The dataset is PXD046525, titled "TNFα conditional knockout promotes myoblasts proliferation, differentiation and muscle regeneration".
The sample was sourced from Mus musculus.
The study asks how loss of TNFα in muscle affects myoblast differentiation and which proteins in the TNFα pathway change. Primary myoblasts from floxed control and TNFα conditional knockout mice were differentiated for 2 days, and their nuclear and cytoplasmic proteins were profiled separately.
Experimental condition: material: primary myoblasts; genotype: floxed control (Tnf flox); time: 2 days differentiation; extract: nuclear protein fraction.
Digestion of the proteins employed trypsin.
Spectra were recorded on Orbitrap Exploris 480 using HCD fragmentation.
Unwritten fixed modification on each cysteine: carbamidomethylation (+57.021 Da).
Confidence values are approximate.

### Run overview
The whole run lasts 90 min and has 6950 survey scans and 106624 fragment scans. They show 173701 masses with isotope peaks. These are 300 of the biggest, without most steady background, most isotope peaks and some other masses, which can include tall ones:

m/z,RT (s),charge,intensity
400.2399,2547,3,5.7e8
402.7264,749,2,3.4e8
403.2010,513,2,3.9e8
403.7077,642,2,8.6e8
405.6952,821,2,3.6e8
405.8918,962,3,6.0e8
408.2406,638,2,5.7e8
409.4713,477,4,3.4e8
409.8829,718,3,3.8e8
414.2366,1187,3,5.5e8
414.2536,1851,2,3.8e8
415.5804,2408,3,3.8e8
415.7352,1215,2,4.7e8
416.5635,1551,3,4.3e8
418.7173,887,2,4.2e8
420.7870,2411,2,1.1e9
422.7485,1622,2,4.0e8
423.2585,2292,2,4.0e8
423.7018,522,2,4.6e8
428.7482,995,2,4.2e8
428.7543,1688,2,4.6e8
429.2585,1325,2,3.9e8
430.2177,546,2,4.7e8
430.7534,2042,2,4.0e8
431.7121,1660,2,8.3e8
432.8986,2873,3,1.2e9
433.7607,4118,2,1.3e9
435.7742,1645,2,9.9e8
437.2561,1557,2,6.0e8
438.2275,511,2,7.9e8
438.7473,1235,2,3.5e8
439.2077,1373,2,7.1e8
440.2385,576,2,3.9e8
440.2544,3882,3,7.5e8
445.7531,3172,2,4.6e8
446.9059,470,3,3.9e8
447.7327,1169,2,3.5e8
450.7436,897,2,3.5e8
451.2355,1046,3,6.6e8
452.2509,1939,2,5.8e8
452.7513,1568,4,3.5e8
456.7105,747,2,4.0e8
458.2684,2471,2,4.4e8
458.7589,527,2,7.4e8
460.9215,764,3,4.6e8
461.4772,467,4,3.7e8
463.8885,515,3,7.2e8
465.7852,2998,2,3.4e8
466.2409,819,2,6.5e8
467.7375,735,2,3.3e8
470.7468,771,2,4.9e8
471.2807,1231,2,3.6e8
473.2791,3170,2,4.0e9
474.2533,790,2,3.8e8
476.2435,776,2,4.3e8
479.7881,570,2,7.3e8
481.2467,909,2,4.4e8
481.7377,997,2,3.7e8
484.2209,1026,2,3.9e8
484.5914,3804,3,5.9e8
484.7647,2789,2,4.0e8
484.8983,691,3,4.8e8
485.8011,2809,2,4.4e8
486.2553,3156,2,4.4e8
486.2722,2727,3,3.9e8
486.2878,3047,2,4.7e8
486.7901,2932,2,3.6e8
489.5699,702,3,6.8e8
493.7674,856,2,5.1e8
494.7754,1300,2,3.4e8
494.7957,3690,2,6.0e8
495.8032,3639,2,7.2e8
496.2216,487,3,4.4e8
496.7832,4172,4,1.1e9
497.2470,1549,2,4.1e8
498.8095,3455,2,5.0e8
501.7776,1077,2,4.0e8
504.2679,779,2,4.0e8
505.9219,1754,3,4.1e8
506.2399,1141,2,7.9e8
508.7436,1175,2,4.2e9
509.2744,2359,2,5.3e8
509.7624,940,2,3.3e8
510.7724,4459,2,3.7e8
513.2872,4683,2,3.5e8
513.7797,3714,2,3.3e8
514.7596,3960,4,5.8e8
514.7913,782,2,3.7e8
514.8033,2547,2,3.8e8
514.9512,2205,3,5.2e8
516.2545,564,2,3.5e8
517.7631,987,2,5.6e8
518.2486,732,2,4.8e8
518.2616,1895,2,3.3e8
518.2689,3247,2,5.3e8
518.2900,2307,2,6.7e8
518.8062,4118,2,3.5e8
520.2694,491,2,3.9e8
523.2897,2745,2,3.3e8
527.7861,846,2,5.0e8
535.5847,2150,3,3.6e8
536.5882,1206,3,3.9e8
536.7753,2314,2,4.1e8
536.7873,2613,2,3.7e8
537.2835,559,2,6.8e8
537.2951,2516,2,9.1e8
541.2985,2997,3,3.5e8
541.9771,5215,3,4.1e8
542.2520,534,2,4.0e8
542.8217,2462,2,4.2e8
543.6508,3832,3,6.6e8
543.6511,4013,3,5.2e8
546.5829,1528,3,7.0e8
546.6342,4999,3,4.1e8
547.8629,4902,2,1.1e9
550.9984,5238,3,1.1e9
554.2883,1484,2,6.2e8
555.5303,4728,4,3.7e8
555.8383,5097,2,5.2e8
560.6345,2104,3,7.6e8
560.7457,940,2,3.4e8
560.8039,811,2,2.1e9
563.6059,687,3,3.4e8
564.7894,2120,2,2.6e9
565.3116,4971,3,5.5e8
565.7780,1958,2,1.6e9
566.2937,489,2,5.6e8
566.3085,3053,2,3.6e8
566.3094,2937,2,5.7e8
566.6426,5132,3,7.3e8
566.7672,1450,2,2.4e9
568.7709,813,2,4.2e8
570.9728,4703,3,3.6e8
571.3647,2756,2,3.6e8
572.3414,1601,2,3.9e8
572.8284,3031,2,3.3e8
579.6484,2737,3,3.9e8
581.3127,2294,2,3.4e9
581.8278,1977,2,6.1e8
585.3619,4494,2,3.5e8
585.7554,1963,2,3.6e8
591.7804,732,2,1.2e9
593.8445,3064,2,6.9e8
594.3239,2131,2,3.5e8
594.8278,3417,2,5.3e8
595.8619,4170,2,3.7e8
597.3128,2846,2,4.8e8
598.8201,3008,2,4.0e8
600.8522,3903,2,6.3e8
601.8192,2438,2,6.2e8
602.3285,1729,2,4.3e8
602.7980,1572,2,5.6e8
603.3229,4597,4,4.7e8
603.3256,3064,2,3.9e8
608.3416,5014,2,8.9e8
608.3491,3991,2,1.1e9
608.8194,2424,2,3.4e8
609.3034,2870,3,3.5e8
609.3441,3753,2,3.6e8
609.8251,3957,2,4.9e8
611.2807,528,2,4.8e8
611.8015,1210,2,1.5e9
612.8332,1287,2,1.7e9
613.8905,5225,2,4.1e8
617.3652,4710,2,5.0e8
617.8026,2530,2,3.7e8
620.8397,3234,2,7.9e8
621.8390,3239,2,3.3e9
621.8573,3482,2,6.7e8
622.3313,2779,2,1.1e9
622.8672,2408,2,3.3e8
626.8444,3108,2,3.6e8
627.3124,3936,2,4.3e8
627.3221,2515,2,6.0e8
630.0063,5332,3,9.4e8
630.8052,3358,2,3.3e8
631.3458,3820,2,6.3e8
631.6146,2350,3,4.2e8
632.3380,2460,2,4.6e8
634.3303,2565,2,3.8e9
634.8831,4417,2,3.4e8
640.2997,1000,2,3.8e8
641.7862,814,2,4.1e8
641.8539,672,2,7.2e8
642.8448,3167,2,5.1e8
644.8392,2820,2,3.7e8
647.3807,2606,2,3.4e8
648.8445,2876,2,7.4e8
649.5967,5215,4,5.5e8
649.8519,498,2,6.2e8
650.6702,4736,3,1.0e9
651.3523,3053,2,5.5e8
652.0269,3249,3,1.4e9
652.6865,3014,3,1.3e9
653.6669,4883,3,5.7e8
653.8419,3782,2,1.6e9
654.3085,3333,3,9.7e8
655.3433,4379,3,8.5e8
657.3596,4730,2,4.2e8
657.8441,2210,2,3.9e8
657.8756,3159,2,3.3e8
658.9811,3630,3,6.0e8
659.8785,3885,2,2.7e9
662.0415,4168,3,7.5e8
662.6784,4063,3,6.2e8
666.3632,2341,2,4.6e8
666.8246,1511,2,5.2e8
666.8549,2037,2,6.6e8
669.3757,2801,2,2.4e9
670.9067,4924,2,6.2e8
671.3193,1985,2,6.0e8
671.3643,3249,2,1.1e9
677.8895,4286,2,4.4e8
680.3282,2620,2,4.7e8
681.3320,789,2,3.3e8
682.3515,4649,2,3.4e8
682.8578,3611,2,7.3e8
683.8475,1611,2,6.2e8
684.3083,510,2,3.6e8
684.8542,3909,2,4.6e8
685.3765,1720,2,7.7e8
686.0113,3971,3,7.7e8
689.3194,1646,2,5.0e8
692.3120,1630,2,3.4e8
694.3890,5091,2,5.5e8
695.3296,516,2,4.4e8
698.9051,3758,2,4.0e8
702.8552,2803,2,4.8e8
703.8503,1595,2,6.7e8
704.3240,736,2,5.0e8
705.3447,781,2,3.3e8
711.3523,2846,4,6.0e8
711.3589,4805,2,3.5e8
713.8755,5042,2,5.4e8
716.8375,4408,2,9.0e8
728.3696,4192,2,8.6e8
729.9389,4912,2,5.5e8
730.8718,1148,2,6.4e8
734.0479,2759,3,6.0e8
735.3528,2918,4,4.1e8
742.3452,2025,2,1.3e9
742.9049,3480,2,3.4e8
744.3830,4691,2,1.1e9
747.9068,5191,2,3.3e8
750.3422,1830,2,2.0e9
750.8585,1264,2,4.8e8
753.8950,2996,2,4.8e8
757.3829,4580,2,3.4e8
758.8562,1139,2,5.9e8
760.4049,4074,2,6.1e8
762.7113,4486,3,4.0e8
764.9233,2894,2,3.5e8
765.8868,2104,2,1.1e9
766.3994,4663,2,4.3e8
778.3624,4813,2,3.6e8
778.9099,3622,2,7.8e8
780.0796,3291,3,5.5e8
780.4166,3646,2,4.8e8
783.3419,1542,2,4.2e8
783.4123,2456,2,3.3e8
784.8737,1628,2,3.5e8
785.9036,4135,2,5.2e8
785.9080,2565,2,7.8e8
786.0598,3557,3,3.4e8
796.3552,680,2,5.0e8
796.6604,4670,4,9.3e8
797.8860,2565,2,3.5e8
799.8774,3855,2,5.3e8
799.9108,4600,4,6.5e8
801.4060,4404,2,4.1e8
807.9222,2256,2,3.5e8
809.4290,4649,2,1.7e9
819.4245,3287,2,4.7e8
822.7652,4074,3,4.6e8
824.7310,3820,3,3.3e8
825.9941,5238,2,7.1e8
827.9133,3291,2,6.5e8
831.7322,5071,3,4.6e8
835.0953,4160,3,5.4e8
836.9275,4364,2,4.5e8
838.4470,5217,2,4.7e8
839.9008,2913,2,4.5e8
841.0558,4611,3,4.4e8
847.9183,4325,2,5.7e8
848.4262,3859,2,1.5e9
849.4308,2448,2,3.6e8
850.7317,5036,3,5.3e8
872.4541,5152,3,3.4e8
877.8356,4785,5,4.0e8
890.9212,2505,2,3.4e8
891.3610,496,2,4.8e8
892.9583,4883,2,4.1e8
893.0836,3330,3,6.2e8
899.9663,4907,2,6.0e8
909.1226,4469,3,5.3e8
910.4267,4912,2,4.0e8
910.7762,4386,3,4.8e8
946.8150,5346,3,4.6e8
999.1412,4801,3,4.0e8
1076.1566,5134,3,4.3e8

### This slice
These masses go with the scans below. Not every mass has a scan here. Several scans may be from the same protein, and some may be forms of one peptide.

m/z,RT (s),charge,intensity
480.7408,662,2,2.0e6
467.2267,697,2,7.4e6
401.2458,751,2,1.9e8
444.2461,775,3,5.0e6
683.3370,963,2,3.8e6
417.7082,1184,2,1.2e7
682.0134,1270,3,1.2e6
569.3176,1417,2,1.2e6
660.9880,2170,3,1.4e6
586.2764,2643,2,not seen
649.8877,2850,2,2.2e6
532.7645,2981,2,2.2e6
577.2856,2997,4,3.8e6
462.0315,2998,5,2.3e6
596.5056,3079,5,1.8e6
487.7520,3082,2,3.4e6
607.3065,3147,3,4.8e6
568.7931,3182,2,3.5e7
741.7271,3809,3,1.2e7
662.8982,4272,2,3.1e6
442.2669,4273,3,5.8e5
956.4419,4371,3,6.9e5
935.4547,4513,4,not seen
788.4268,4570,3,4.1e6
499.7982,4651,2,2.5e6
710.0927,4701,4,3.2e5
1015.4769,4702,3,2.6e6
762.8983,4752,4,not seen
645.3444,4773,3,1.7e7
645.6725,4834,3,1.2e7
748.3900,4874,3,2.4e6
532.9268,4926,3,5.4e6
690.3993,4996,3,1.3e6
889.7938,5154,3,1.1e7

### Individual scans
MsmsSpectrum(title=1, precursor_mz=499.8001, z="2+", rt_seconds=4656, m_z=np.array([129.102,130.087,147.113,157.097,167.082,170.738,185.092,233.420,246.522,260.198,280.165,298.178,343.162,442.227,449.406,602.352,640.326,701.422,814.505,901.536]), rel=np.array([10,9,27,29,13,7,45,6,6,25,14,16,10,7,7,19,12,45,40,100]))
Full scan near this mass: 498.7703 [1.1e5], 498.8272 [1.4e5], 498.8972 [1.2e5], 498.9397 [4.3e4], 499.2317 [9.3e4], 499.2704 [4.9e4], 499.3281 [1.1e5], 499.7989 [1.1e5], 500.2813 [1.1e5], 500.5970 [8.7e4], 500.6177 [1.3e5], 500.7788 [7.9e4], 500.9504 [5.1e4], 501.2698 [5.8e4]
Possible sequences: none found

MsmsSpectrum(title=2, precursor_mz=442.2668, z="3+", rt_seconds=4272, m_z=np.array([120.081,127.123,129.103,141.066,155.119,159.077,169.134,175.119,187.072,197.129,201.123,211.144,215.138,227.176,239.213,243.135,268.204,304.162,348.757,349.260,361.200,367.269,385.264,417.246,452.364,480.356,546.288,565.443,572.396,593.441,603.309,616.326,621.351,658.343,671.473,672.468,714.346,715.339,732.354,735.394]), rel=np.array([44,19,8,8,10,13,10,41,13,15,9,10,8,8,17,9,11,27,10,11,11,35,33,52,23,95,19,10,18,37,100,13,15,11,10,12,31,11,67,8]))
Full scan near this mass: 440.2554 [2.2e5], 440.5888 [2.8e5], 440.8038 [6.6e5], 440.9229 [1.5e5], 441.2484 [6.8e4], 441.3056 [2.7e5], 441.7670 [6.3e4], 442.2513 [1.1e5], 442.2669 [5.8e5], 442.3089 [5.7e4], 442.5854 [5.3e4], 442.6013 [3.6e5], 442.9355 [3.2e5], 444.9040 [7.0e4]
Possible sequences:
* [Delta:H(2)C(2)]-KLVILEGELER 85%
Annotated peaks: {"175.12": "y1", "304.16": "y2", "417.25": "y3", "546.29": "y4", "603.31": "y5", "732.35": "y6", "155.12": "b1", "268.20": "b2", "367.27": "b3", "480.36": "b4", "593.44": "b5", "714.35": "y6-18", "349.26": "b3-18", "127.12": "a1", "452.36": "a4", "565.44": "a5", "159.08": "internal EG-28", "187.07": "internal EG", "215.14": "internal LE-28", "227.18": "internal IL", "243.14": "internal LE"}

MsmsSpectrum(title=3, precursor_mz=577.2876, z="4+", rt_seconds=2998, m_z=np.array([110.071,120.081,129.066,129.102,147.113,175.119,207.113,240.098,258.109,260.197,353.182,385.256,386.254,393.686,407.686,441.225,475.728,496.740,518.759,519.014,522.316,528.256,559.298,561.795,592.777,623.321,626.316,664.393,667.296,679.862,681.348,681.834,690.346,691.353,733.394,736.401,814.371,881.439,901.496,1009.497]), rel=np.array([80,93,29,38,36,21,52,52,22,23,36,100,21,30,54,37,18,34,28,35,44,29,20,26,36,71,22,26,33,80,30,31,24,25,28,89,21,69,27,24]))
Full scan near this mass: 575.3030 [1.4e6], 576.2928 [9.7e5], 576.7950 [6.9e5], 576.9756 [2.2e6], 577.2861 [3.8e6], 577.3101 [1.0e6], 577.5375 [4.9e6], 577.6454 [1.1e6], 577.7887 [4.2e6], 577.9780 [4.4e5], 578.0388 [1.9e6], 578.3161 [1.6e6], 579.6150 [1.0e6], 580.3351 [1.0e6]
Possible sequences:
* SFHGTHFLQELQGCAAHPLR 99%
Annotated peaks: {"175.12": "y1", "385.26": "y3", "522.32": "y4", "664.39": "y6", "881.44": "y8", "441.23": "y8^2+", "1009.50": "y9", "561.80": "y10^2+", "626.32": "y11^2+", "690.35": "y12^2+", "691.35": "y18^3+", "518.76": "y18^4+", "667.30": "b6", "814.37": "b7", "407.69": "b7^2+", "528.26": "b9^2+", "592.78": "b10^2+", "496.74": "y9-17^2+", "681.35": "y12-18^2+", "681.83": "y12-17^2+", "207.11": "a2", "240.10": "internal QE-18", "258.11": "internal QE", "110.07": "Imm-H", "120.08": "Imm-F", "519.01": "y18^4+ isotope"}

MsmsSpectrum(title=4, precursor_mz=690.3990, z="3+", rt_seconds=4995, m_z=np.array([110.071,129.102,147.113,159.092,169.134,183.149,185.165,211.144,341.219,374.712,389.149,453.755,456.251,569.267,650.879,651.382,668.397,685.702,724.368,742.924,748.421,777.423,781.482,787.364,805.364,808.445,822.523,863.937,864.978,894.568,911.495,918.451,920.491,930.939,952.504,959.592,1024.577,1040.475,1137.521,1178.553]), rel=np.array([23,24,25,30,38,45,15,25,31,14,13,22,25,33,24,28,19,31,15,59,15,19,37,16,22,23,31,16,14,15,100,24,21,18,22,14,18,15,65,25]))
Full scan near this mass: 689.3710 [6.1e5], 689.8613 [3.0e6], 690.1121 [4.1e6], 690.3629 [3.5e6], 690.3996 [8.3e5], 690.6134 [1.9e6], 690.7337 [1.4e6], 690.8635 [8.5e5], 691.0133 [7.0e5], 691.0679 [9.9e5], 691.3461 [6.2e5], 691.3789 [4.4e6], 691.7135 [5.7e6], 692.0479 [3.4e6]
Possible sequences:
* VIQLMPSPIMHPLILNPR 90%
Annotated peaks: {"822.52": "y7", "959.59": "y8", "650.88": "y11^2+", "742.92": "y13^2+", "808.45": "y14^2+", "864.98": "y15^2+", "341.22": "b3", "920.49": "y16-17^2+", "777.42": "b14-17^2+", "185.17": "a2", "110.07": "Imm-H", "651.38": "y11^2+ isotope"}

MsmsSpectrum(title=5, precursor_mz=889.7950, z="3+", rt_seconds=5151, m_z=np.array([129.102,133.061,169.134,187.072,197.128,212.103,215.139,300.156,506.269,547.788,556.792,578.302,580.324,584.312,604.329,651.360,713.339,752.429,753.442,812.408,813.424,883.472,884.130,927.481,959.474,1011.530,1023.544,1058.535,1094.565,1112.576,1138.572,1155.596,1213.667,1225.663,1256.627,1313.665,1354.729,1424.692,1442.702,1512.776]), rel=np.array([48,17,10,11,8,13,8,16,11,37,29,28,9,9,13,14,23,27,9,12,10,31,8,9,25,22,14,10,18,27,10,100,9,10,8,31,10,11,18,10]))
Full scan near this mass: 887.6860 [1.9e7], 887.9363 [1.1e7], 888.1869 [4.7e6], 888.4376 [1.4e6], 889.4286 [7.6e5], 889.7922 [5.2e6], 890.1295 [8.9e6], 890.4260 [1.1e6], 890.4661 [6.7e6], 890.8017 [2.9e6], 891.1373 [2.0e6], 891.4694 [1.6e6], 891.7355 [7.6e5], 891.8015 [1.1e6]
Possible sequences:
* DAIKPNLMQTLEGTPVFVHAGPFAN 99%
Annotated peaks: {"133.06": "y1", "713.34": "y7", "812.41": "y8", "959.47": "y9", "1058.54": "y10", "1155.60": "y11", "578.30": "y11^2+", "1313.67": "y13", "1442.70": "y14", "187.07": "b2", "300.16": "b3", "752.43": "b7", "883.47": "b8", "1011.53": "b9", "506.27": "b9^2+", "1112.58": "b10", "556.79": "b10^2+", "1225.66": "b11", "1512.78": "b14", "1138.57": "y11-17", "1424.69": "y14-18", "1094.57": "b10-18", "547.79": "b10-18^2+", "604.33": "b11-18^2+", "169.13": "internal PV-28", "197.13": "internal PV", "212.10": "internal PN", "215.14": "internal TL", "580.32": "internal PVFVH", "651.36": "internal PVFVHA"}

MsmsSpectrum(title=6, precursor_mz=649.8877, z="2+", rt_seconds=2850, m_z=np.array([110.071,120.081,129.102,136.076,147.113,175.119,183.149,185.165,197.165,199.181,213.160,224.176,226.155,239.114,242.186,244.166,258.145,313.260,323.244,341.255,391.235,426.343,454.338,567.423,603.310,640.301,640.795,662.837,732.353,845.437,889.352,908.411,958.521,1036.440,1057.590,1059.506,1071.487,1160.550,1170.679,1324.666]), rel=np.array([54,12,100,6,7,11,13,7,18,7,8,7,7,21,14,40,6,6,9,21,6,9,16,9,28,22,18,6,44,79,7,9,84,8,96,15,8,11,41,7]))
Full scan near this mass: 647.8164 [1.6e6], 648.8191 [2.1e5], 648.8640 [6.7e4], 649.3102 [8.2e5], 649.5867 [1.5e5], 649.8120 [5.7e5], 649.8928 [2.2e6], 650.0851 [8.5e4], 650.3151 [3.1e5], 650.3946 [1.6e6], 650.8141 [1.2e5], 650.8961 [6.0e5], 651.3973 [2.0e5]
Against scan 2, the neutral mass is about 26.02 Da lighter. The peaks in common include that scan's y1, y5 and y6. Shifted by that mass: that scan's b2 to 242.19, b3 to 341.26, b4 to 454.34, b5 to 567.42.
Possible sequences:
* KLVILEGELER 99%
Annotated peaks: {"175.12": "y1", "603.31": "y5", "732.35": "y6", "845.44": "y7", "958.52": "y8", "1057.59": "y9", "1170.68": "y10", "242.19": "b2", "341.26": "b3", "454.34": "b4", "567.42": "b5", "224.18": "b2-18", "323.24": "b3-18", "313.26": "a3", "426.34": "a4", "185.17": "internal LV-28", "213.16": "internal LV"}

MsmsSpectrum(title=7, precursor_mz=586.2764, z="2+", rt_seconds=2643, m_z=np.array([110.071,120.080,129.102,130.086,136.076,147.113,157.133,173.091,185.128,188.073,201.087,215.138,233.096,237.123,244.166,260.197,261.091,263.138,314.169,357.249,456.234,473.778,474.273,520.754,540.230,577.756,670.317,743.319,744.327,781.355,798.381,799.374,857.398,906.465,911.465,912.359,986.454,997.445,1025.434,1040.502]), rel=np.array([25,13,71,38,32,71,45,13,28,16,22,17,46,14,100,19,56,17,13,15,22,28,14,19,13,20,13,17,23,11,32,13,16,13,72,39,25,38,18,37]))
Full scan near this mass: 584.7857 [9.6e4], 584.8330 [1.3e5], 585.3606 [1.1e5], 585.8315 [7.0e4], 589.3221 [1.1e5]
Possible sequences:
* MELQEMQLK with a sodium ion in place of a proton (+21.982 Da) (unlocalised) 90%
Annotated peaks: {"147.11": "y1", "260.20": "y2", "670.32": "y5", "798.38": "y6", "911.47": "y7", "456.23": "y7^2+", "1040.50": "y8", "520.75": "y8^2+", "261.09": "b2", "912.36": "b7", "1025.43": "b8", "129.10": "y1-18", "130.09": "y1-17", "781.36": "y6-17", "233.10": "a2", "997.45": "a8", "577.76": "p-17^2+"}

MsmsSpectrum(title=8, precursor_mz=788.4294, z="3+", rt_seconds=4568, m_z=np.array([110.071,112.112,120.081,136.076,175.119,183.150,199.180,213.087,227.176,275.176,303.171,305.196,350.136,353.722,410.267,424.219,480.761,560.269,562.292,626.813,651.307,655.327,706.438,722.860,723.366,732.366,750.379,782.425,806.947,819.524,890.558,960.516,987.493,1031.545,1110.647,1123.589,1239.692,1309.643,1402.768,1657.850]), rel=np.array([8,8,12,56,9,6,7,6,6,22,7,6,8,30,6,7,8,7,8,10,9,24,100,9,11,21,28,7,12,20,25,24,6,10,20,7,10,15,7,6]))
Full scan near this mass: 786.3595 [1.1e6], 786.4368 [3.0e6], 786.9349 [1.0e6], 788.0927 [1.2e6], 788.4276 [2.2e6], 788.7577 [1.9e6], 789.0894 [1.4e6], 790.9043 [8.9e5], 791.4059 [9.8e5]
Possible sequences:
* DVHGQLSILWRRPSRSTAQR 20%
* KEPLLPVYLGSWIEEFSLNK isolated at M+1 10%
Another sequence also explains some of the peaks.
Annotated peaks, taking the likeliest candidate: {"175.12": "y1", "562.29": "y5", "782.43": "p-18^3+", "110.07": "Imm-H"}

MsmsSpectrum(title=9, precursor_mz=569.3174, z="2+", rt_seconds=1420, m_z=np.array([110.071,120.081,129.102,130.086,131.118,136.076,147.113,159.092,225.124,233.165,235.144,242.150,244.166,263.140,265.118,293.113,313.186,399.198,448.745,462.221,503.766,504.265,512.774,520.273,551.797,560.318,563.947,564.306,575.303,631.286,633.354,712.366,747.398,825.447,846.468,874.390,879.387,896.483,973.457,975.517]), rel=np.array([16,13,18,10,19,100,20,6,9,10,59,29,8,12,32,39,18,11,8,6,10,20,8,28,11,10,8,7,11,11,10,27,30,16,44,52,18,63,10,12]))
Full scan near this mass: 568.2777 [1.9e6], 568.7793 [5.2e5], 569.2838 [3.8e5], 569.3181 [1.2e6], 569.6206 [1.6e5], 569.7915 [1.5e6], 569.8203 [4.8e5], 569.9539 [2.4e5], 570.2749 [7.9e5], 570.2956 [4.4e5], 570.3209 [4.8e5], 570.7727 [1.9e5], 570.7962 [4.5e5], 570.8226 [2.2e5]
Possible sequences:
* LQAIHLEGEK 99%
Annotated peaks: {"147.11": "y1", "462.22": "y4", "575.30": "y5", "712.37": "y6", "825.45": "y7", "896.48": "y8", "448.75": "y8^2+", "512.77": "y9^2+", "242.15": "b2", "313.19": "b3", "129.10": "y1-18", "130.09": "y1-17", "503.77": "y9-18^2+", "504.27": "y9-17^2+", "225.12": "b2-17", "560.32": "p-18^2+", "110.07": "Imm-H"}
Likely also present: YEVNIGSSAAK [z=2] - b2 293.11, y6 520.27, y7 633.35, y8 747.40, y9 846.47, y10 975.52

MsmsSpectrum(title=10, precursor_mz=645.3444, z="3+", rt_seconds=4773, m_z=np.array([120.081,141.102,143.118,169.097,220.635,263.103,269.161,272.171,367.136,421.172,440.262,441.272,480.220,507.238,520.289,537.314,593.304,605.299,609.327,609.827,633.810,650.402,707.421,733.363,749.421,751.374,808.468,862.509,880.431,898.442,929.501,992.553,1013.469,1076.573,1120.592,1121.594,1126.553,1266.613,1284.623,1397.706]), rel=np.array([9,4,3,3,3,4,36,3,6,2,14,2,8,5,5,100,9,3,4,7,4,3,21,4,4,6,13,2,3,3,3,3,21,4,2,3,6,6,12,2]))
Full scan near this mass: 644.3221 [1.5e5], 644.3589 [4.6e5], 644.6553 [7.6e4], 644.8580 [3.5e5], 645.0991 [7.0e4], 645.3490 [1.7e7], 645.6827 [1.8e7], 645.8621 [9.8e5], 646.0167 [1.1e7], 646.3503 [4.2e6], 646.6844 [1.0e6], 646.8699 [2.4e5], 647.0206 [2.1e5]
Possible sequences:
* DNHLLGTFDLTGIPPAPR 99%
Annotated peaks: {"272.17": "y2", "440.26": "y4", "220.64": "y4^2+", "537.31": "y5", "269.16": "y5^2+", "650.40": "y6", "707.42": "y7", "808.47": "y8", "367.14": "b3", "480.22": "b4", "593.30": "b5", "751.37": "b7", "898.44": "b8", "1013.47": "b9", "507.24": "b9^2+", "1126.55": "b10", "1284.62": "b12", "1397.71": "b13", "520.29": "y5-17", "733.36": "b7-18", "880.43": "b8-18", "605.30": "b11-18^2+", "1266.61": "b12-18", "633.81": "b12-18^2+", "141.10": "internal PA-28", "169.10": "internal PA", "263.10": "internal FD", "421.17": "internal GTFD", "120.08": "Imm-F"}

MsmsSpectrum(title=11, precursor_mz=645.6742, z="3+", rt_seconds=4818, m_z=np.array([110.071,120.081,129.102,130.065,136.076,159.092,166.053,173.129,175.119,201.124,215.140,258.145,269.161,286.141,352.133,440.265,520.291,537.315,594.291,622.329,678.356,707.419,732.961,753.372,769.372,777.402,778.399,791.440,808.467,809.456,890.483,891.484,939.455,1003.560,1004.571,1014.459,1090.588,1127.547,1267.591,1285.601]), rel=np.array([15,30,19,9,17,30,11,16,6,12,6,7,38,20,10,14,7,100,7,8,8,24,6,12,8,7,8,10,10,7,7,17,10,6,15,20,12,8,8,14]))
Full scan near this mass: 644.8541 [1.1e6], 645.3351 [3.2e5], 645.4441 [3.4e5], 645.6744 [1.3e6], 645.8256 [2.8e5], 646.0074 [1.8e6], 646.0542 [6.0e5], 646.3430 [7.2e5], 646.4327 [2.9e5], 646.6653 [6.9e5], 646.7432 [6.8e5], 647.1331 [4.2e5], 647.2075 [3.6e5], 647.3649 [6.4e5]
Relative to scan 10, the neutral mass is about 0.99 Da heavier. Recurring here: scan 10's y4, y5, y5^2+, y7 and y8. Shifted by that mass: scan 10's b5 to 594.29, b9 to 1014.46, b10 to 1127.55, b12 to 1285.60.
Possible sequences:
* DN[Deamidated]HLLGTFDLTGIPPAPR 80%
Annotated peaks: {"175.12": "y1", "440.27": "y4", "537.32": "y5", "269.16": "y5^2+", "707.42": "y7", "808.47": "y8", "594.29": "b5", "1014.46": "b9", "1127.55": "b10", "1285.60": "b12", "520.29": "y5-17", "791.44": "y8-17", "1267.59": "b12-18", "215.14": "internal LT", "110.07": "Imm-H", "120.08": "Imm-F"}

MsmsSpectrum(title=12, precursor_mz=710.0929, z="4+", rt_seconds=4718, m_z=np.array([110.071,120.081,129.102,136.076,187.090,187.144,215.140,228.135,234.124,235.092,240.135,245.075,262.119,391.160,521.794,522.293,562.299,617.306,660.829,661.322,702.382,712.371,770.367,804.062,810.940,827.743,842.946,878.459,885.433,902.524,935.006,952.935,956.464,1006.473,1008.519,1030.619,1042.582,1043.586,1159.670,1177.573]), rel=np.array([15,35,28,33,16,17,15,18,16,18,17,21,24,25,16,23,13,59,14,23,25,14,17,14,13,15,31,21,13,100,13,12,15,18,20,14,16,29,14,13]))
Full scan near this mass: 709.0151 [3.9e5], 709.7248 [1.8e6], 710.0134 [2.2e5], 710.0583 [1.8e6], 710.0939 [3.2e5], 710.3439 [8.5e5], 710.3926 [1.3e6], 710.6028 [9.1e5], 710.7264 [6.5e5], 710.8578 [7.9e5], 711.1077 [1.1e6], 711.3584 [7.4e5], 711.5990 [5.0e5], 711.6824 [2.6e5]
Possible sequences:
* EDLAYLNHIMVSMSPPEEHAMPIGR 60%
Annotated peaks: {"617.31": "y11^2+", "660.83": "y12^2+", "245.08": "b2", "956.46": "b8", "110.07": "Imm-H", "136.08": "Imm-Y"}

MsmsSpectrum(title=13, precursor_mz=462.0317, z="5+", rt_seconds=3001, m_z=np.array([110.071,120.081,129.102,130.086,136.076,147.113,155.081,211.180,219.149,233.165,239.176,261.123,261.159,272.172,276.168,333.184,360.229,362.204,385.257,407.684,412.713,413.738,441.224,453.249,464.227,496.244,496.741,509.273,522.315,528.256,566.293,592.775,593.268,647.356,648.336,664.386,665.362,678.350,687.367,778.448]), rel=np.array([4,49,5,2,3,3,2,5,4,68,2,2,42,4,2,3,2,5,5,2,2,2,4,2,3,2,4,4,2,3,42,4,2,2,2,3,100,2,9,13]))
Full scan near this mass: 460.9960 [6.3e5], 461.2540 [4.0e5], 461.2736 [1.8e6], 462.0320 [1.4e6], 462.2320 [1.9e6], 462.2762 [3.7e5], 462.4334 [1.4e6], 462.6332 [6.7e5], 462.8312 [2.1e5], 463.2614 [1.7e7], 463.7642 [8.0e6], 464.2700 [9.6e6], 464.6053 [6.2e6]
Same neutral mass as scan 3, at another charge and at about the same time. Recurring here: scan 3's b7^2+, b9^2+, b10^2+, y3, y4, y6 and y8^2+.
Possible sequences:
* SFHGTHFLQELQGCAAHPLR 90%
Annotated peaks: {"385.26": "y3", "522.32": "y4", "664.39": "y6", "412.71": "y7^2+", "441.22": "y8^2+", "407.68": "b7^2+", "464.23": "b8^2+", "528.26": "b9^2+", "592.78": "b10^2+", "647.36": "y6-17", "496.74": "y9-17^2+", "110.07": "Imm-H", "120.08": "Imm-F"}

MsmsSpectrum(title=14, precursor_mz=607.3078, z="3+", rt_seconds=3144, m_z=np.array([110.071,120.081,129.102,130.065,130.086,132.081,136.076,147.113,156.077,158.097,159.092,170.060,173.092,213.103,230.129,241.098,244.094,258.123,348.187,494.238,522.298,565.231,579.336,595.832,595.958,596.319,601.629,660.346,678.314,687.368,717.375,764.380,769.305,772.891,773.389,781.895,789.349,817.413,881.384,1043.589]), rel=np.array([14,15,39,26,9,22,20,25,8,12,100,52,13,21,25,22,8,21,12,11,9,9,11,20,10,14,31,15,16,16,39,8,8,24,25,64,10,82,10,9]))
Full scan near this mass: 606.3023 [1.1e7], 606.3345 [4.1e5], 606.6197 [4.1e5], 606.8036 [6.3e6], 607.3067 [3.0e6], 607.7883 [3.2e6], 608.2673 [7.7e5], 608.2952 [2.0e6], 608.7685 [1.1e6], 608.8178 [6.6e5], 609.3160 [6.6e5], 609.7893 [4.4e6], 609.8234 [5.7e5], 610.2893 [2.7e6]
Possible sequences:
* WAENEFSLRPIESNK 99%
Annotated peaks: {"147.11": "y1", "348.19": "y3", "687.37": "y6", "1043.59": "y9", "522.30": "y9^2+", "595.83": "y10^2+", "660.35": "y11^2+", "717.38": "y12^2+", "781.90": "y13^2+", "817.41": "y14^2+", "258.12": "b2", "129.10": "y1-18", "130.09": "y1-17", "772.89": "y13-18^2+", "773.39": "y13-17^2+", "230.13": "a2", "601.63": "p-17^3+", "244.09": "internal EN", "120.08": "Imm-F", "159.09": "Imm-W"}

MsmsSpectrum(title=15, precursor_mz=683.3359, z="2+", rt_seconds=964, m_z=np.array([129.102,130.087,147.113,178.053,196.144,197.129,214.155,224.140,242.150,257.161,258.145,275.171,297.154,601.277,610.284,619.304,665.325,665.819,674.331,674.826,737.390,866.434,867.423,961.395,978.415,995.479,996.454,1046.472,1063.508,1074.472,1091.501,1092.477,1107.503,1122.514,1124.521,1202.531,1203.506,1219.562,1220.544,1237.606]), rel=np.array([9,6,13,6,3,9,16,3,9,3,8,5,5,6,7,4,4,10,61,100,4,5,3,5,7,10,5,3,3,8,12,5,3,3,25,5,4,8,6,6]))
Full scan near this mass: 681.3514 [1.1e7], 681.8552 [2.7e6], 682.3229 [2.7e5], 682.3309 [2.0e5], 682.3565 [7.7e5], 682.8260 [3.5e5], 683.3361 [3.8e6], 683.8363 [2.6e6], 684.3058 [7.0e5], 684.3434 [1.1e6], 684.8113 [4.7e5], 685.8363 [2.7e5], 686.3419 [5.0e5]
Possible sequences:
* QLEEEQQALQK with a sodium ion in place of a proton (+21.982 Da) (unlocalised) 90%
Annotated peaks: {"147.11": "y1", "275.17": "y2", "866.43": "y7", "995.48": "y8", "1124.52": "y9", "1237.61": "y10", "619.30": "y10^2+", "242.15": "b2", "978.42": "b8", "1091.50": "b9", "1219.56": "b10", "129.10": "y1-18", "130.09": "y1-17", "257.16": "y2-18", "258.15": "y2-17", "1107.50": "y9-17", "224.14": "b2-18", "961.40": "b8-17", "1074.47": "b9-17", "1202.53": "b10-17", "214.16": "a2", "1063.51": "a9", "674.33": "p-18^2+", "674.83": "p-17^2+"}

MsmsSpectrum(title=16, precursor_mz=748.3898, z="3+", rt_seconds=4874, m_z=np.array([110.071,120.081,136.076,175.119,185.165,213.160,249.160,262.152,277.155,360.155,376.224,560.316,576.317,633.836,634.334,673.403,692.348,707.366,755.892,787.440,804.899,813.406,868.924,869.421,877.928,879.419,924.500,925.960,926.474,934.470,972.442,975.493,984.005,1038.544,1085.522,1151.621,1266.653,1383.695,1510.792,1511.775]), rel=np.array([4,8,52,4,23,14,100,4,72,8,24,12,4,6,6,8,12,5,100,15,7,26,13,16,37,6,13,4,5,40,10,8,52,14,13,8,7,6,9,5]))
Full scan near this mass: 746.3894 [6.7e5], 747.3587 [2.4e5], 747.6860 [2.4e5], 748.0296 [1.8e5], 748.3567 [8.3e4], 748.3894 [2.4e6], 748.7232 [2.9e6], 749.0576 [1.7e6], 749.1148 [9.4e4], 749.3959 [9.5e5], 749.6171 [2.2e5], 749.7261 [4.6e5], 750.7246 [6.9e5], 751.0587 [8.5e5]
Possible sequences:
* YIVIEDPFDLNHNLGAGLSR 99%
Annotated peaks: {"175.12": "y1", "262.15": "y2", "560.32": "y6", "673.40": "y7", "787.44": "y8", "924.50": "y9", "1038.54": "y10", "1151.62": "y11", "576.32": "y11^2+", "1266.65": "y12", "633.84": "y12^2+", "707.37": "y13^2+", "1510.79": "y14", "755.89": "y14^2+", "813.41": "y15^2+", "877.93": "y16^2+", "934.47": "y17^2+", "984.01": "y18^2+", "277.16": "b2", "376.22": "b3", "804.90": "y15-17^2+", "868.92": "y16-18^2+", "869.42": "y16-17^2+", "975.49": "y18-17^2+", "925.96": "b17-18^2+", "249.16": "a2", "185.17": "internal IV-28", "213.16": "internal IV", "360.16": "internal DPF", "110.07": "Imm-H", "120.08": "Imm-F", "136.08": "Imm-Y", "634.33": "y12^2+ isotope"}

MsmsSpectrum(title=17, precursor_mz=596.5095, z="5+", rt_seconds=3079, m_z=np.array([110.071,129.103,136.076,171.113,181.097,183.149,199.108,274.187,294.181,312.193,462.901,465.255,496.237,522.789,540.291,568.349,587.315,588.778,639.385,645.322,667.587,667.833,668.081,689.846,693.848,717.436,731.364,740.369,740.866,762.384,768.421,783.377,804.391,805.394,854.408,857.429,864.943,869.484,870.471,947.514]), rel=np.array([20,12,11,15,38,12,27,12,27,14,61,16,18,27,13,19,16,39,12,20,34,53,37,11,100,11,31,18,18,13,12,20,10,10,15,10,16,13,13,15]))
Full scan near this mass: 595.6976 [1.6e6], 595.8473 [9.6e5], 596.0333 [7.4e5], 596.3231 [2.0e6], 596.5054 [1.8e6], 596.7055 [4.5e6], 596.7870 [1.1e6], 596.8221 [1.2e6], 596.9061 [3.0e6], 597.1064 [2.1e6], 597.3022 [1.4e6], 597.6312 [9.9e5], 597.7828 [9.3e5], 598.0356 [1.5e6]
Possible sequences:
* PTLPSAQMSSHLGATLPIGQHAAGDHEVR 90%
Annotated peaks: {"274.19": "y2", "540.29": "y4", "783.38": "y7", "854.41": "y8", "496.24": "y9^2+", "588.78": "y11^2+", "645.32": "y12^2+", "693.85": "y13^2+", "462.90": "y13^3+", "864.94": "y17^2+", "857.43": "y25^3+", "199.11": "b2", "312.19": "b3", "689.85": "b14^2+", "740.37": "b15^2+", "181.10": "b2-18", "294.18": "b3-18", "731.36": "b15-18^2+", "171.11": "a2", "110.07": "Imm-H", "740.87": "b15^2+ isotope"}

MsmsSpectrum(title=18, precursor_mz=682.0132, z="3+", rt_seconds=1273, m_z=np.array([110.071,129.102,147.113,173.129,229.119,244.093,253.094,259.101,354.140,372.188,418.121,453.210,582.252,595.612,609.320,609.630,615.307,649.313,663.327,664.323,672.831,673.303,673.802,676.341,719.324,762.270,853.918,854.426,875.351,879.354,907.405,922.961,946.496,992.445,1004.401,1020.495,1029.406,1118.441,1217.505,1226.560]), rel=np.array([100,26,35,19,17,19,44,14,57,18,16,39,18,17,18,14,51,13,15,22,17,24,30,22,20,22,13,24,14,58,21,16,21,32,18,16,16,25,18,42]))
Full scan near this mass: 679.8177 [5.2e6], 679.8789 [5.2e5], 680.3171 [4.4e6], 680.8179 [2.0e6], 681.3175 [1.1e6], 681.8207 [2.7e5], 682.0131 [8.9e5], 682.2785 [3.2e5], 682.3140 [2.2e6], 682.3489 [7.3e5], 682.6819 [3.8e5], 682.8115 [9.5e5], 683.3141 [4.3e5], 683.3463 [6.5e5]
Possible sequences:
* SLHDALSGHTSNNIHEAIK 60%
Annotated peaks: {"147.11": "y1", "853.92": "y16^2+", "615.31": "y17^3+", "453.21": "b4", "129.10": "y1-18", "173.13": "a2", "676.34": "p-17^3+", "110.07": "Imm-H", "854.43": "y16^2+ isotope"}

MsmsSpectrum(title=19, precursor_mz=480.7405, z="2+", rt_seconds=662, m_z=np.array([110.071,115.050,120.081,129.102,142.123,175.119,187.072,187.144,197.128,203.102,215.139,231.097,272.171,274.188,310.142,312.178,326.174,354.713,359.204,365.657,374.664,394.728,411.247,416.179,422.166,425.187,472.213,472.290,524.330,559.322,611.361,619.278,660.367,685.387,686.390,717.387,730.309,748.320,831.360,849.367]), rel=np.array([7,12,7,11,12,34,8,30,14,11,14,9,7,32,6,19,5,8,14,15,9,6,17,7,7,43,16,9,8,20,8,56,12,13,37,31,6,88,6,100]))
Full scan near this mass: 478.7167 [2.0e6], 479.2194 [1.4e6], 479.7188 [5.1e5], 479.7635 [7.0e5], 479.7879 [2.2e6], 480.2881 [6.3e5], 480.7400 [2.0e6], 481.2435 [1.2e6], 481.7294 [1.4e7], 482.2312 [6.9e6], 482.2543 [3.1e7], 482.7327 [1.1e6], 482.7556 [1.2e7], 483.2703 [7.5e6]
Possible sequences:
* GGEGTSLSPR 99%
Annotated peaks: {"175.12": "y1", "272.17": "y2", "359.20": "y3", "472.29": "y4", "559.32": "y5", "660.37": "y6", "717.39": "y7", "115.05": "b2"}

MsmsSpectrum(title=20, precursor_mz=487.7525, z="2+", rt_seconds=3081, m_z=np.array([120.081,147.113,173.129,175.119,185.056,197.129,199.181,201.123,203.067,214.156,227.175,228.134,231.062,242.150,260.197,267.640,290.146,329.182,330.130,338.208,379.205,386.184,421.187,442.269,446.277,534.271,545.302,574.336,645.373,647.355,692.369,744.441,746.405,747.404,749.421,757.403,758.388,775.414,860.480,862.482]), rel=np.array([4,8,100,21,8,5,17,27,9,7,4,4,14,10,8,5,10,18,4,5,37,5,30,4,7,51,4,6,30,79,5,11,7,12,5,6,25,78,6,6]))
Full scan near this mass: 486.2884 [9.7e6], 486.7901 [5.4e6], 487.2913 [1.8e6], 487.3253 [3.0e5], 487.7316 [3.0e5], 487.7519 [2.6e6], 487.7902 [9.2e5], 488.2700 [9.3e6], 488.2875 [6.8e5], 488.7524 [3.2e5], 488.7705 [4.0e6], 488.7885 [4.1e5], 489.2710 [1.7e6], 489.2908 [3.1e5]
Possible sequences:
* DDVAQWLK 90%
Annotated peaks: {"147.11": "y1", "260.20": "y2", "446.28": "y3", "574.34": "y4", "645.37": "y5", "744.44": "y6", "231.06": "b2", "330.13": "b3", "203.07": "a2"}
Likely also present: SLQLLMDR [z=2] - y1 175.12, b2 201.12, y2 290.15, b3 329.18, y3 421.19, b4 442.27, y4 534.27, y5 647.36, y6 775.41

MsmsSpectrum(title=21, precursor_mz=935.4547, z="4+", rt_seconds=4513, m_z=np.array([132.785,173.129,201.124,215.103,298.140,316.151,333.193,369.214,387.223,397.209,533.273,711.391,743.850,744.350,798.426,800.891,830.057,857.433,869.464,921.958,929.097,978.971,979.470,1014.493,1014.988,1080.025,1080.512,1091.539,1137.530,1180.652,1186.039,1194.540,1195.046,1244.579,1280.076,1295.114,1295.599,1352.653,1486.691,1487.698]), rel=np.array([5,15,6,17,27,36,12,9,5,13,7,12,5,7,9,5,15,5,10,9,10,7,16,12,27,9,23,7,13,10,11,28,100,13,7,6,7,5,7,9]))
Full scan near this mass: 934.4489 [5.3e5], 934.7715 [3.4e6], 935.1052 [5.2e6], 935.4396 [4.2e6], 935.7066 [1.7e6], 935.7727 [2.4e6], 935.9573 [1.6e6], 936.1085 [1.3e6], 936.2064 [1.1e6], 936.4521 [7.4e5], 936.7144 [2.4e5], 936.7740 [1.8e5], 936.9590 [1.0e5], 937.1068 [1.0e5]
Possible sequences:
* TDRLEHLESQVLDEQTYQEDEPTIASPVGWPR 60%
Annotated peaks: {"711.39": "y6", "798.43": "y7", "869.46": "y8", "1180.65": "y11", "1280.08": "b21^2+"}

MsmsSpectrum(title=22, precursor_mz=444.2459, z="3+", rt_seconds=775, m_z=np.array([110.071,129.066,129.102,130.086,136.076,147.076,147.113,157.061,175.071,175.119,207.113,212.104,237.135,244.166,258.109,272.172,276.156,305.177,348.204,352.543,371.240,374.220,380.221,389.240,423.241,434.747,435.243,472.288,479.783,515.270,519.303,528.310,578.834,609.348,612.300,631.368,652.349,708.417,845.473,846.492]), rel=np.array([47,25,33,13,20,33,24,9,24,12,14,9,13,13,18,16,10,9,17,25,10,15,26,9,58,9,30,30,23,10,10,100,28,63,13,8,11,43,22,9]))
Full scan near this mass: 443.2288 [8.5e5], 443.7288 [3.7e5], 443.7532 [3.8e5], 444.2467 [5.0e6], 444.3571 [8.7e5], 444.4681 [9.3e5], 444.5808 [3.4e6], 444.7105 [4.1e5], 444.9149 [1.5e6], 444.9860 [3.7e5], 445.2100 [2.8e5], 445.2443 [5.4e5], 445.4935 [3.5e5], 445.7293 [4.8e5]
Possible sequences:
* SSTPLHVHTVPR 99%
Annotated peaks: {"175.12": "y1", "272.17": "y2", "371.24": "y3", "472.29": "y4", "609.35": "y5", "305.18": "y5^2+", "708.42": "y6", "845.47": "y7", "423.24": "y7^2+", "479.78": "y8^2+", "528.31": "y9^2+", "352.54": "y9^3+", "578.83": "y10^2+", "175.07": "b2", "519.30": "y9-18^2+", "157.06": "b2-18", "258.11": "b3-18", "147.08": "a2", "237.14": "internal HV", "348.20": "internal PLH", "110.07": "Imm-H"}

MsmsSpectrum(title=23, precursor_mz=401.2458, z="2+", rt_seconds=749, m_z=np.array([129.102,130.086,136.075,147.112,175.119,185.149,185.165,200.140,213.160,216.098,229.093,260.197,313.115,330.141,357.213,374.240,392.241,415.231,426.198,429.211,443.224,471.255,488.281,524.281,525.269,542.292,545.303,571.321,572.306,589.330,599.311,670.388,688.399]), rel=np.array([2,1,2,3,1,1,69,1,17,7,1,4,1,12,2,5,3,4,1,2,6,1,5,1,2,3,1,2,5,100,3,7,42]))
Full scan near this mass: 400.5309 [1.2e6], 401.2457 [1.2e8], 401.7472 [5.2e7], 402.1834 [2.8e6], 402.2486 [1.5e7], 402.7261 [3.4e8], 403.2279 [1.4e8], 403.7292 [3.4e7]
Possible sequences:
* IVTNNLK 98%
Annotated peaks: {"147.11": "y1", "260.20": "y2", "374.24": "y3", "488.28": "y4", "589.33": "y5", "688.40": "y6", "213.16": "b2", "542.29": "b5", "129.10": "y1-18", "130.09": "y1-17", "357.21": "y3-17", "471.26": "y4-17", "571.32": "y5-18", "572.31": "y5-17", "670.39": "y6-18", "524.28": "b5-18", "525.27": "b5-17", "185.17": "a2", "392.24": "p-18^2+", "216.10": "internal TN", "229.09": "internal NN", "330.14": "internal TNN", "429.21": "internal VTNN", "443.22": "internal TNNL"}

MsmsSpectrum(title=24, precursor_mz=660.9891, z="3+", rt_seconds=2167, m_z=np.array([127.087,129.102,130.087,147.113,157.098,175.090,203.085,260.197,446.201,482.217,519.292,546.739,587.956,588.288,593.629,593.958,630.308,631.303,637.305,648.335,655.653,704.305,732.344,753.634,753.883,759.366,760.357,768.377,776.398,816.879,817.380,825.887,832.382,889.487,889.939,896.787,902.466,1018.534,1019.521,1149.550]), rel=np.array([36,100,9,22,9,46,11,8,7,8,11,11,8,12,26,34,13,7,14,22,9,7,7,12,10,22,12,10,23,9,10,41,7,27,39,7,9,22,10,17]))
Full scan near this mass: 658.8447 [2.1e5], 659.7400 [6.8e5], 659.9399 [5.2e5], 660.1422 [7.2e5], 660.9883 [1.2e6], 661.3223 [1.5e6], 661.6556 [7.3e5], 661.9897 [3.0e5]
Possible sequences:
* AMKDEEKMELQEMQLK 99%
Annotated peaks: {"147.11": "y1", "260.20": "y2", "519.29": "y4", "648.34": "y5", "776.40": "y6", "889.49": "y7", "1018.53": "y8", "1149.55": "y9", "768.38": "y12^2+", "825.89": "y13^2+", "889.94": "y14^2+", "593.63": "y14^3+", "637.31": "y15^3+", "203.09": "b2", "446.20": "b4", "832.38": "b7", "482.22": "b8^2+", "546.74": "b9^2+", "129.10": "y1-18", "130.09": "y1-17", "631.30": "y5-17", "759.37": "y6-17", "816.88": "y13-18^2+", "817.38": "y13-17^2+", "175.09": "a2", "593.96": "y14^3+ isotope"}

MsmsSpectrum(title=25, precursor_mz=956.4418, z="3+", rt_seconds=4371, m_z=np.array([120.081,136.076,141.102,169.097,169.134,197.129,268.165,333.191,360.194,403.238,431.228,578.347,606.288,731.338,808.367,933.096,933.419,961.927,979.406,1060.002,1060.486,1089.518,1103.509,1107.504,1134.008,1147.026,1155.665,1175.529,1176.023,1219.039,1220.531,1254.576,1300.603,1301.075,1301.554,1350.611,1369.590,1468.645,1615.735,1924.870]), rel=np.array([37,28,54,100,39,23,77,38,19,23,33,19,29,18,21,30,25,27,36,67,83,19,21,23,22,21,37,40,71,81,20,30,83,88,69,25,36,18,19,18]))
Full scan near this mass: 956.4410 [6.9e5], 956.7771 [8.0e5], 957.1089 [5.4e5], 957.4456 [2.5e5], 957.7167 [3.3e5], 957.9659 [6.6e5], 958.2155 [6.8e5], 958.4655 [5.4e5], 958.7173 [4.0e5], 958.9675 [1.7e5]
Possible sequences:
* APVYSGSSPVSGYFVDFKEEDSGEWK 99%
Annotated peaks: {"333.19": "y2", "606.29": "y5", "979.41": "y8", "1107.50": "y9", "1254.58": "y10", "1369.59": "y11", "1468.65": "y12", "1615.74": "y13", "808.37": "y13^2+", "961.93": "y16^2+", "1060.00": "y18^2+", "1103.51": "y19^2+", "1147.03": "y20^2+", "1175.53": "y21^2+", "1219.04": "y22^2+", "169.10": "b2", "268.17": "b3", "431.23": "b4", "1089.52": "b12", "731.34": "b8-18", "141.10": "a2", "169.13": "internal PV-28", "197.13": "internal PV", "360.19": "internal PVY", "120.08": "Imm-F", "136.08": "Imm-Y", "1176.02": "y21^2+ isotope"}

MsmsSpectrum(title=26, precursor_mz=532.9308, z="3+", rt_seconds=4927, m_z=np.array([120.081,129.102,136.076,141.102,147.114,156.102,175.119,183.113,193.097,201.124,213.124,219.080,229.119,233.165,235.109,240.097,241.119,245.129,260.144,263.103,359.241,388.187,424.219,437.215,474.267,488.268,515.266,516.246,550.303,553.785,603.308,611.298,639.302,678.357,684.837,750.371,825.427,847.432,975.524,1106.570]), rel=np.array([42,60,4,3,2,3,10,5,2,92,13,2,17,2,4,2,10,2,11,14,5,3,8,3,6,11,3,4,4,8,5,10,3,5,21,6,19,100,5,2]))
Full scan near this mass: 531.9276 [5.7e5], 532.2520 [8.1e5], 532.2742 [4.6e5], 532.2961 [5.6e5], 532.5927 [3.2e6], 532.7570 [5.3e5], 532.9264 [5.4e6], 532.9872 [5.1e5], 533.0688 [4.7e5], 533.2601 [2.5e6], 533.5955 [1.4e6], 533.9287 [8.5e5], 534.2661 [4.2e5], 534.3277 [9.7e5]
Possible sequences:
* DLFDMKPFEDALR 99%
Annotated peaks: {"175.12": "y1", "359.24": "y3", "474.27": "y4", "603.31": "y5", "750.37": "y6", "847.43": "y7", "424.22": "y7^2+", "975.52": "y8", "488.27": "y8^2+", "1106.57": "y9", "553.79": "y9^2+", "611.30": "y10^2+", "684.84": "y11^2+", "229.12": "b2", "201.12": "a2", "235.11": "internal FD-28", "245.13": "internal PF", "260.14": "internal MK", "263.10": "internal FD", "120.08": "Imm-F"}

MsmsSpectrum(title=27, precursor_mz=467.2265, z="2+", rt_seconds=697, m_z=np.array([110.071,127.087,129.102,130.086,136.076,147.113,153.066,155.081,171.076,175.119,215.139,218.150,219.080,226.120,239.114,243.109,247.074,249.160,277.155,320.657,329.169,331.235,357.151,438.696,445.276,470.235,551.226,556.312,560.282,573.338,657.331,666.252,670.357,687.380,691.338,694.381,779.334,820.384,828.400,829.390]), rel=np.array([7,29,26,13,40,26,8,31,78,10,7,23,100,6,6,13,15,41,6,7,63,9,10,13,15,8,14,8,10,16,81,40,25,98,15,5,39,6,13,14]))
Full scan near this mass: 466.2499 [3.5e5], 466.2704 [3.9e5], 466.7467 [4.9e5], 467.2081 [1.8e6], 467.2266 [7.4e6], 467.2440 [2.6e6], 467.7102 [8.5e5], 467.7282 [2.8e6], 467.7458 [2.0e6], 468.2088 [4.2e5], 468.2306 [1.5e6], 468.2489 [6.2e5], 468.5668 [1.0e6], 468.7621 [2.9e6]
Possible sequences:
* DMNQNLAK 99%
Annotated peaks: {"147.11": "y1", "218.15": "y2", "331.24": "y3", "445.28": "y4", "573.34": "y5", "687.38": "y6", "247.07": "b2", "129.10": "y1-18", "130.09": "y1-17", "556.31": "y5-17", "670.36": "y6-17", "219.08": "a2", "357.15": "internal NQN", "470.24": "internal NQNL"}

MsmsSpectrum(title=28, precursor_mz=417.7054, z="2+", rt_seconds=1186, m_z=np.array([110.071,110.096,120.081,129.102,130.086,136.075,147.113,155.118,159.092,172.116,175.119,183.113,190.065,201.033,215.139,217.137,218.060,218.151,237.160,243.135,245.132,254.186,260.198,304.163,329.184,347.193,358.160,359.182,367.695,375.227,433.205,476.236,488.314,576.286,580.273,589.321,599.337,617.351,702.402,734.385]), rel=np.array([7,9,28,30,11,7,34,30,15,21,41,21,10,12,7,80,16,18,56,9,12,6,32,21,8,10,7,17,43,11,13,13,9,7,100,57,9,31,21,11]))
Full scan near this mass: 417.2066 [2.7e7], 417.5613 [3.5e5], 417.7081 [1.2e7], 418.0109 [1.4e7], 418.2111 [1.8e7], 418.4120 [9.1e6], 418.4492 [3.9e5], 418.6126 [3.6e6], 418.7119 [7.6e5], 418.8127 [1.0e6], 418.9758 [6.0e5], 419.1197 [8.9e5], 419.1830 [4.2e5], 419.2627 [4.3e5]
Possible sequences:
* GCEIDLK 99%
Annotated peaks: {"147.11": "y1", "260.20": "y2", "375.23": "y3", "488.31": "y4", "617.35": "y5", "218.06": "b2", "129.10": "y1-18", "130.09": "y1-17", "599.34": "y5-18", "190.07": "a2"}

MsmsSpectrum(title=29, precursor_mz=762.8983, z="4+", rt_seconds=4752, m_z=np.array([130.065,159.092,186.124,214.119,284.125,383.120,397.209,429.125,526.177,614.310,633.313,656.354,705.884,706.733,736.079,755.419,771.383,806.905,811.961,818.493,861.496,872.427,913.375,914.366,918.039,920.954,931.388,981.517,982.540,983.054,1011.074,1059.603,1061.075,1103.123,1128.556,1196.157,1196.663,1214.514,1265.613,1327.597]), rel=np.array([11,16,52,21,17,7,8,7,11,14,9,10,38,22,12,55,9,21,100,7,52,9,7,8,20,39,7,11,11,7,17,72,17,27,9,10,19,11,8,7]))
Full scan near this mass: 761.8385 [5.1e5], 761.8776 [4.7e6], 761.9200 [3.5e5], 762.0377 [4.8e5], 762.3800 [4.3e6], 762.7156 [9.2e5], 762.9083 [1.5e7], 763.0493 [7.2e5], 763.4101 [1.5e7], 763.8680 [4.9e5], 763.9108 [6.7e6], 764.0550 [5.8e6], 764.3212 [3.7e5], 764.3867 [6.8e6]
Possible sequences:
* NVGNDGTWSPGELVLVVQVHNRPEYLR 90%
Annotated peaks: {"656.35": "y10^2+", "705.88": "y11^2+", "755.42": "y12^2+", "811.96": "y13^2+", "861.50": "y14^2+", "918.04": "y15^2+", "1011.07": "y17^2+", "1059.60": "y18^2+", "706.73": "y18^3+", "1103.12": "y19^2+", "1196.16": "y20^2+", "214.12": "b2", "931.39": "b9", "1214.51": "b12", "1327.60": "b13", "913.38": "b9-18", "914.37": "b9-17", "186.12": "a2", "284.13": "internal PGE", "397.21": "internal PGEL", "159.09": "Imm-W", "1196.66": "y20^2+ isotope"}

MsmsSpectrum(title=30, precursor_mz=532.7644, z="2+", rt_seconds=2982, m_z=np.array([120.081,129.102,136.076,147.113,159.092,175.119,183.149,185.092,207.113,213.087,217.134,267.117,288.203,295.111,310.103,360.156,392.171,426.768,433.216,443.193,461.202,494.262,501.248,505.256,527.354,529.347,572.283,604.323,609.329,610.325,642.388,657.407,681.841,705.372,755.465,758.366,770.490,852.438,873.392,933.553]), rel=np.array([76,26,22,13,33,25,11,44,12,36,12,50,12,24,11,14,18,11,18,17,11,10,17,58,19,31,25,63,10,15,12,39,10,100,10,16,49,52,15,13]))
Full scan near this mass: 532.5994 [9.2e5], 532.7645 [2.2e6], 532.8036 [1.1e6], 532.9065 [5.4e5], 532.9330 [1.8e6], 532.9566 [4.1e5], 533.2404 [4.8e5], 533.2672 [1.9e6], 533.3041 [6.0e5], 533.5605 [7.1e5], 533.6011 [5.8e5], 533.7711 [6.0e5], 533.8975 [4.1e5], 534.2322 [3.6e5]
Possible sequences:
* DPFTVICGR 99%
Annotated peaks: {"175.12": "y1", "392.17": "y3", "505.26": "y4", "604.32": "y5", "705.37": "y6", "852.44": "y7", "213.09": "b2", "360.16": "b3", "461.20": "b4", "443.19": "b4-18", "185.09": "a2", "120.08": "Imm-F"}
Likely also present: MYLQAAIVR [z=2] - b2 295.11, y5 529.35, y6 657.41, y7 770.49, y8 933.55

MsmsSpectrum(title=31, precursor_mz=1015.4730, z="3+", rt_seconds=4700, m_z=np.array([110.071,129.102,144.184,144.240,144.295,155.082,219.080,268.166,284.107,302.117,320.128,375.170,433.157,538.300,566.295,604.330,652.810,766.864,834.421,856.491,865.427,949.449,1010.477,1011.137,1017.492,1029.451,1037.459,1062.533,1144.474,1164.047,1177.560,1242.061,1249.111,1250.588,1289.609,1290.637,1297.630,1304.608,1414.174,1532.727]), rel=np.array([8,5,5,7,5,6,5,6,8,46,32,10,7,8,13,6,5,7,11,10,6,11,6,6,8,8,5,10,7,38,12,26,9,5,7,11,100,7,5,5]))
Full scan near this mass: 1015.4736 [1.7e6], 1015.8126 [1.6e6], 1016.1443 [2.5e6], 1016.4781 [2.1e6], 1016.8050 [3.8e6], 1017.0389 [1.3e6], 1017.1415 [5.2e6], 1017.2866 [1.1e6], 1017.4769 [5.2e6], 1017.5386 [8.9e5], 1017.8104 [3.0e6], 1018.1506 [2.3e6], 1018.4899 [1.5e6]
Possible sequences:
* MSTMPGLPTRPCFYDIDLDTETEQVK 90%
Annotated peaks: {"604.33": "y5", "834.42": "y7", "949.45": "y8", "1062.53": "y9", "1177.56": "y10", "1290.64": "y11", "1164.05": "y19^2+", "1249.11": "y21^2+", "1297.63": "y22^2+", "219.08": "b2", "320.13": "b3", "129.10": "y1-18", "302.12": "b3-18", "433.16": "b4-18", "155.08": "internal PG", "268.17": "internal PGL"}

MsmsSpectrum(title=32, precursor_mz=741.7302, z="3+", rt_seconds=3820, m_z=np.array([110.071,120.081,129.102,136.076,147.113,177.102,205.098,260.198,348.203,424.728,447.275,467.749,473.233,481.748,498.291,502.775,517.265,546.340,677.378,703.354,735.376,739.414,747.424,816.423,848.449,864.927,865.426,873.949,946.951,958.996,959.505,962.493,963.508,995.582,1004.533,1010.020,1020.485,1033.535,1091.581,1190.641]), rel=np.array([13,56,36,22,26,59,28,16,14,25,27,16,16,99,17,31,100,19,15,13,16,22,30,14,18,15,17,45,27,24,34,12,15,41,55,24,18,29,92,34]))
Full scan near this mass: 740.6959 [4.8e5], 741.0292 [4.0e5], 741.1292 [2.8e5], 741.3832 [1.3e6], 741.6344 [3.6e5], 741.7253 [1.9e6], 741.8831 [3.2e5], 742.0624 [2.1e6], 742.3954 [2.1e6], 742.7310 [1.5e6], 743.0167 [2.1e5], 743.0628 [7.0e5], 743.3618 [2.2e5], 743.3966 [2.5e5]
Possible sequences: not identified

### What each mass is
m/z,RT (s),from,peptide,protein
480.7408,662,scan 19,GGEGTSLSPR,Arhgef40
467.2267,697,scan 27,DMNQNLAK,Mthfd1l
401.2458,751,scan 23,IVTNNLK,Tpm2 (or a close relative)
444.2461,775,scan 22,SSTPLHVHTVPR,Etv6
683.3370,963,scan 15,QLEEEQQALQK with a sodium ion in place of a proton (+21.982 Da) (unlocalised),Tpm2
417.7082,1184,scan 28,GCEIDLK,Arhgef40
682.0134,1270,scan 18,SLHDALSGHTSNNIHEAIK (uncertain),"Elp3, if the peptide is right"
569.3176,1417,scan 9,LQAIHLEGEK,Myom2
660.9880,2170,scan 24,AMKDEEKMELQEMQLK,Tpm2
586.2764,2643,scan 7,MELQEMQLK with a sodium ion in place of a proton (+21.982 Da); the site is not settled,Tpm2
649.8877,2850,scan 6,KLVILEGELER,Tpm2
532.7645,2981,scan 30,DPFTVICGR,Arhgef40
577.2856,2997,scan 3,SFHGTHFLQELQGCAAHPLR,Arhgef40
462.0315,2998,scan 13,SFHGTHFLQELQGCAAHPLR,Arhgef40
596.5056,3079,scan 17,PTLPSAQMSSHLGATLPIGQHAAGDHEVR,Shc1
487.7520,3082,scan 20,DDVAQWLK,Etv6
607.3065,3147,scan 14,WAENEFSLRPIESNK,Etv6
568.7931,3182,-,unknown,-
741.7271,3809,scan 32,unknown,-
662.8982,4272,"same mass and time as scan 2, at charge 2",[Delta:H(2)C(2)]-KLVILEGELER,Tpm2
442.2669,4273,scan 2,[Delta:H(2)C(2)]-KLVILEGELER,Tpm2
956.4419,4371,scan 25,APVYSGSSPVSGYFVDFKEEDSGEWK,Myom2
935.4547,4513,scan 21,TDRLEHLESQVLDEQTYQEDEPTIASPVGWPR (uncertain),"Etv6, if the peptide is right"
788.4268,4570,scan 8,DVHGQLSILWRRPSRSTAQR (only a guess),-
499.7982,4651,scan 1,unknown,-
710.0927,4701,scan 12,EDLAYLNHIMVSMSPPEEHAMPIGR (uncertain),"Etv6, if the peptide is right"
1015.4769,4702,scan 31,MSTMPGLPTRPCFYDIDLDTETEQVK,Mthfd1l
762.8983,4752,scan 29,NVGNDGTWSPGELVLVVQVHNRPEYLR,Mgat2
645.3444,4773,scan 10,DNHLLGTFDLTGIPPAPR,Hspa5
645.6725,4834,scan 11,DN[Deamidated]HLLGTFDLTGIPPAPR (uncertain),"Hspa5, if the peptide is right"
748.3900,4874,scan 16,YIVIEDPFDLNHNLGAGLSR,Tut7
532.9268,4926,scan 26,DLFDMKPFEDALR,Shc1 (or a close relative)
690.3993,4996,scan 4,VIQLMPSPIMHPLILNPR,Etv6
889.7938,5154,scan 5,DAIKPNLMQTLEGTPVFVHAGPFAN,Mthfd1l (or a close relative)

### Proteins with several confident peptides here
- Scans 2, 6, 7, 15, 23 and 24: 5 peptides of Tropomyosin beta chain (Tpm2, P58774). These scans cover residues 38-48, 134-149, 168-178 and 199-205 of its 284 residues. 1 of the peptides could also come from a close relative.
- Scans 3, 13, 19, 28 and 30: 4 peptides of Rho guanine nucleotide exchange factor 40 (Arhgef40, Q3UPH7). These scans cover residues 390-399, 1133-1152, 1259-1265 and 1274-1282 of its 1517 residues.
- Scans 4, 14, 20 and 22: 4 peptides of Transcription factor ETV6 (Etv6, P97360). These scans cover residues 29-40, 65-87 and 259-276 of its 485 residues. Scans 12 and 21 may belong here too.
- Scans 5, 27 and 31: 3 peptides of Monofunctional C1-tetrahydrofolate synthase, mitochondrial (Mthfd1l, Q3V3R1). These scans cover residues 112-119, 659-683 and 949-974 of its 977 residues. 1 of the peptides could also come from a close relative.
- Scans 9 and 25: 2 peptides of Myomesin 2 (Myom2, Q14BI5). These scans cover residues 486-495 and 835-860 of its 1463 residues.
- Scans 17 and 26: 2 peptides of SHC-transforming protein 1 (Shc1, P98083). These scans cover residues 375-403 and 453-465 of its 579 residues. 1 of the peptides could also come from a close relative.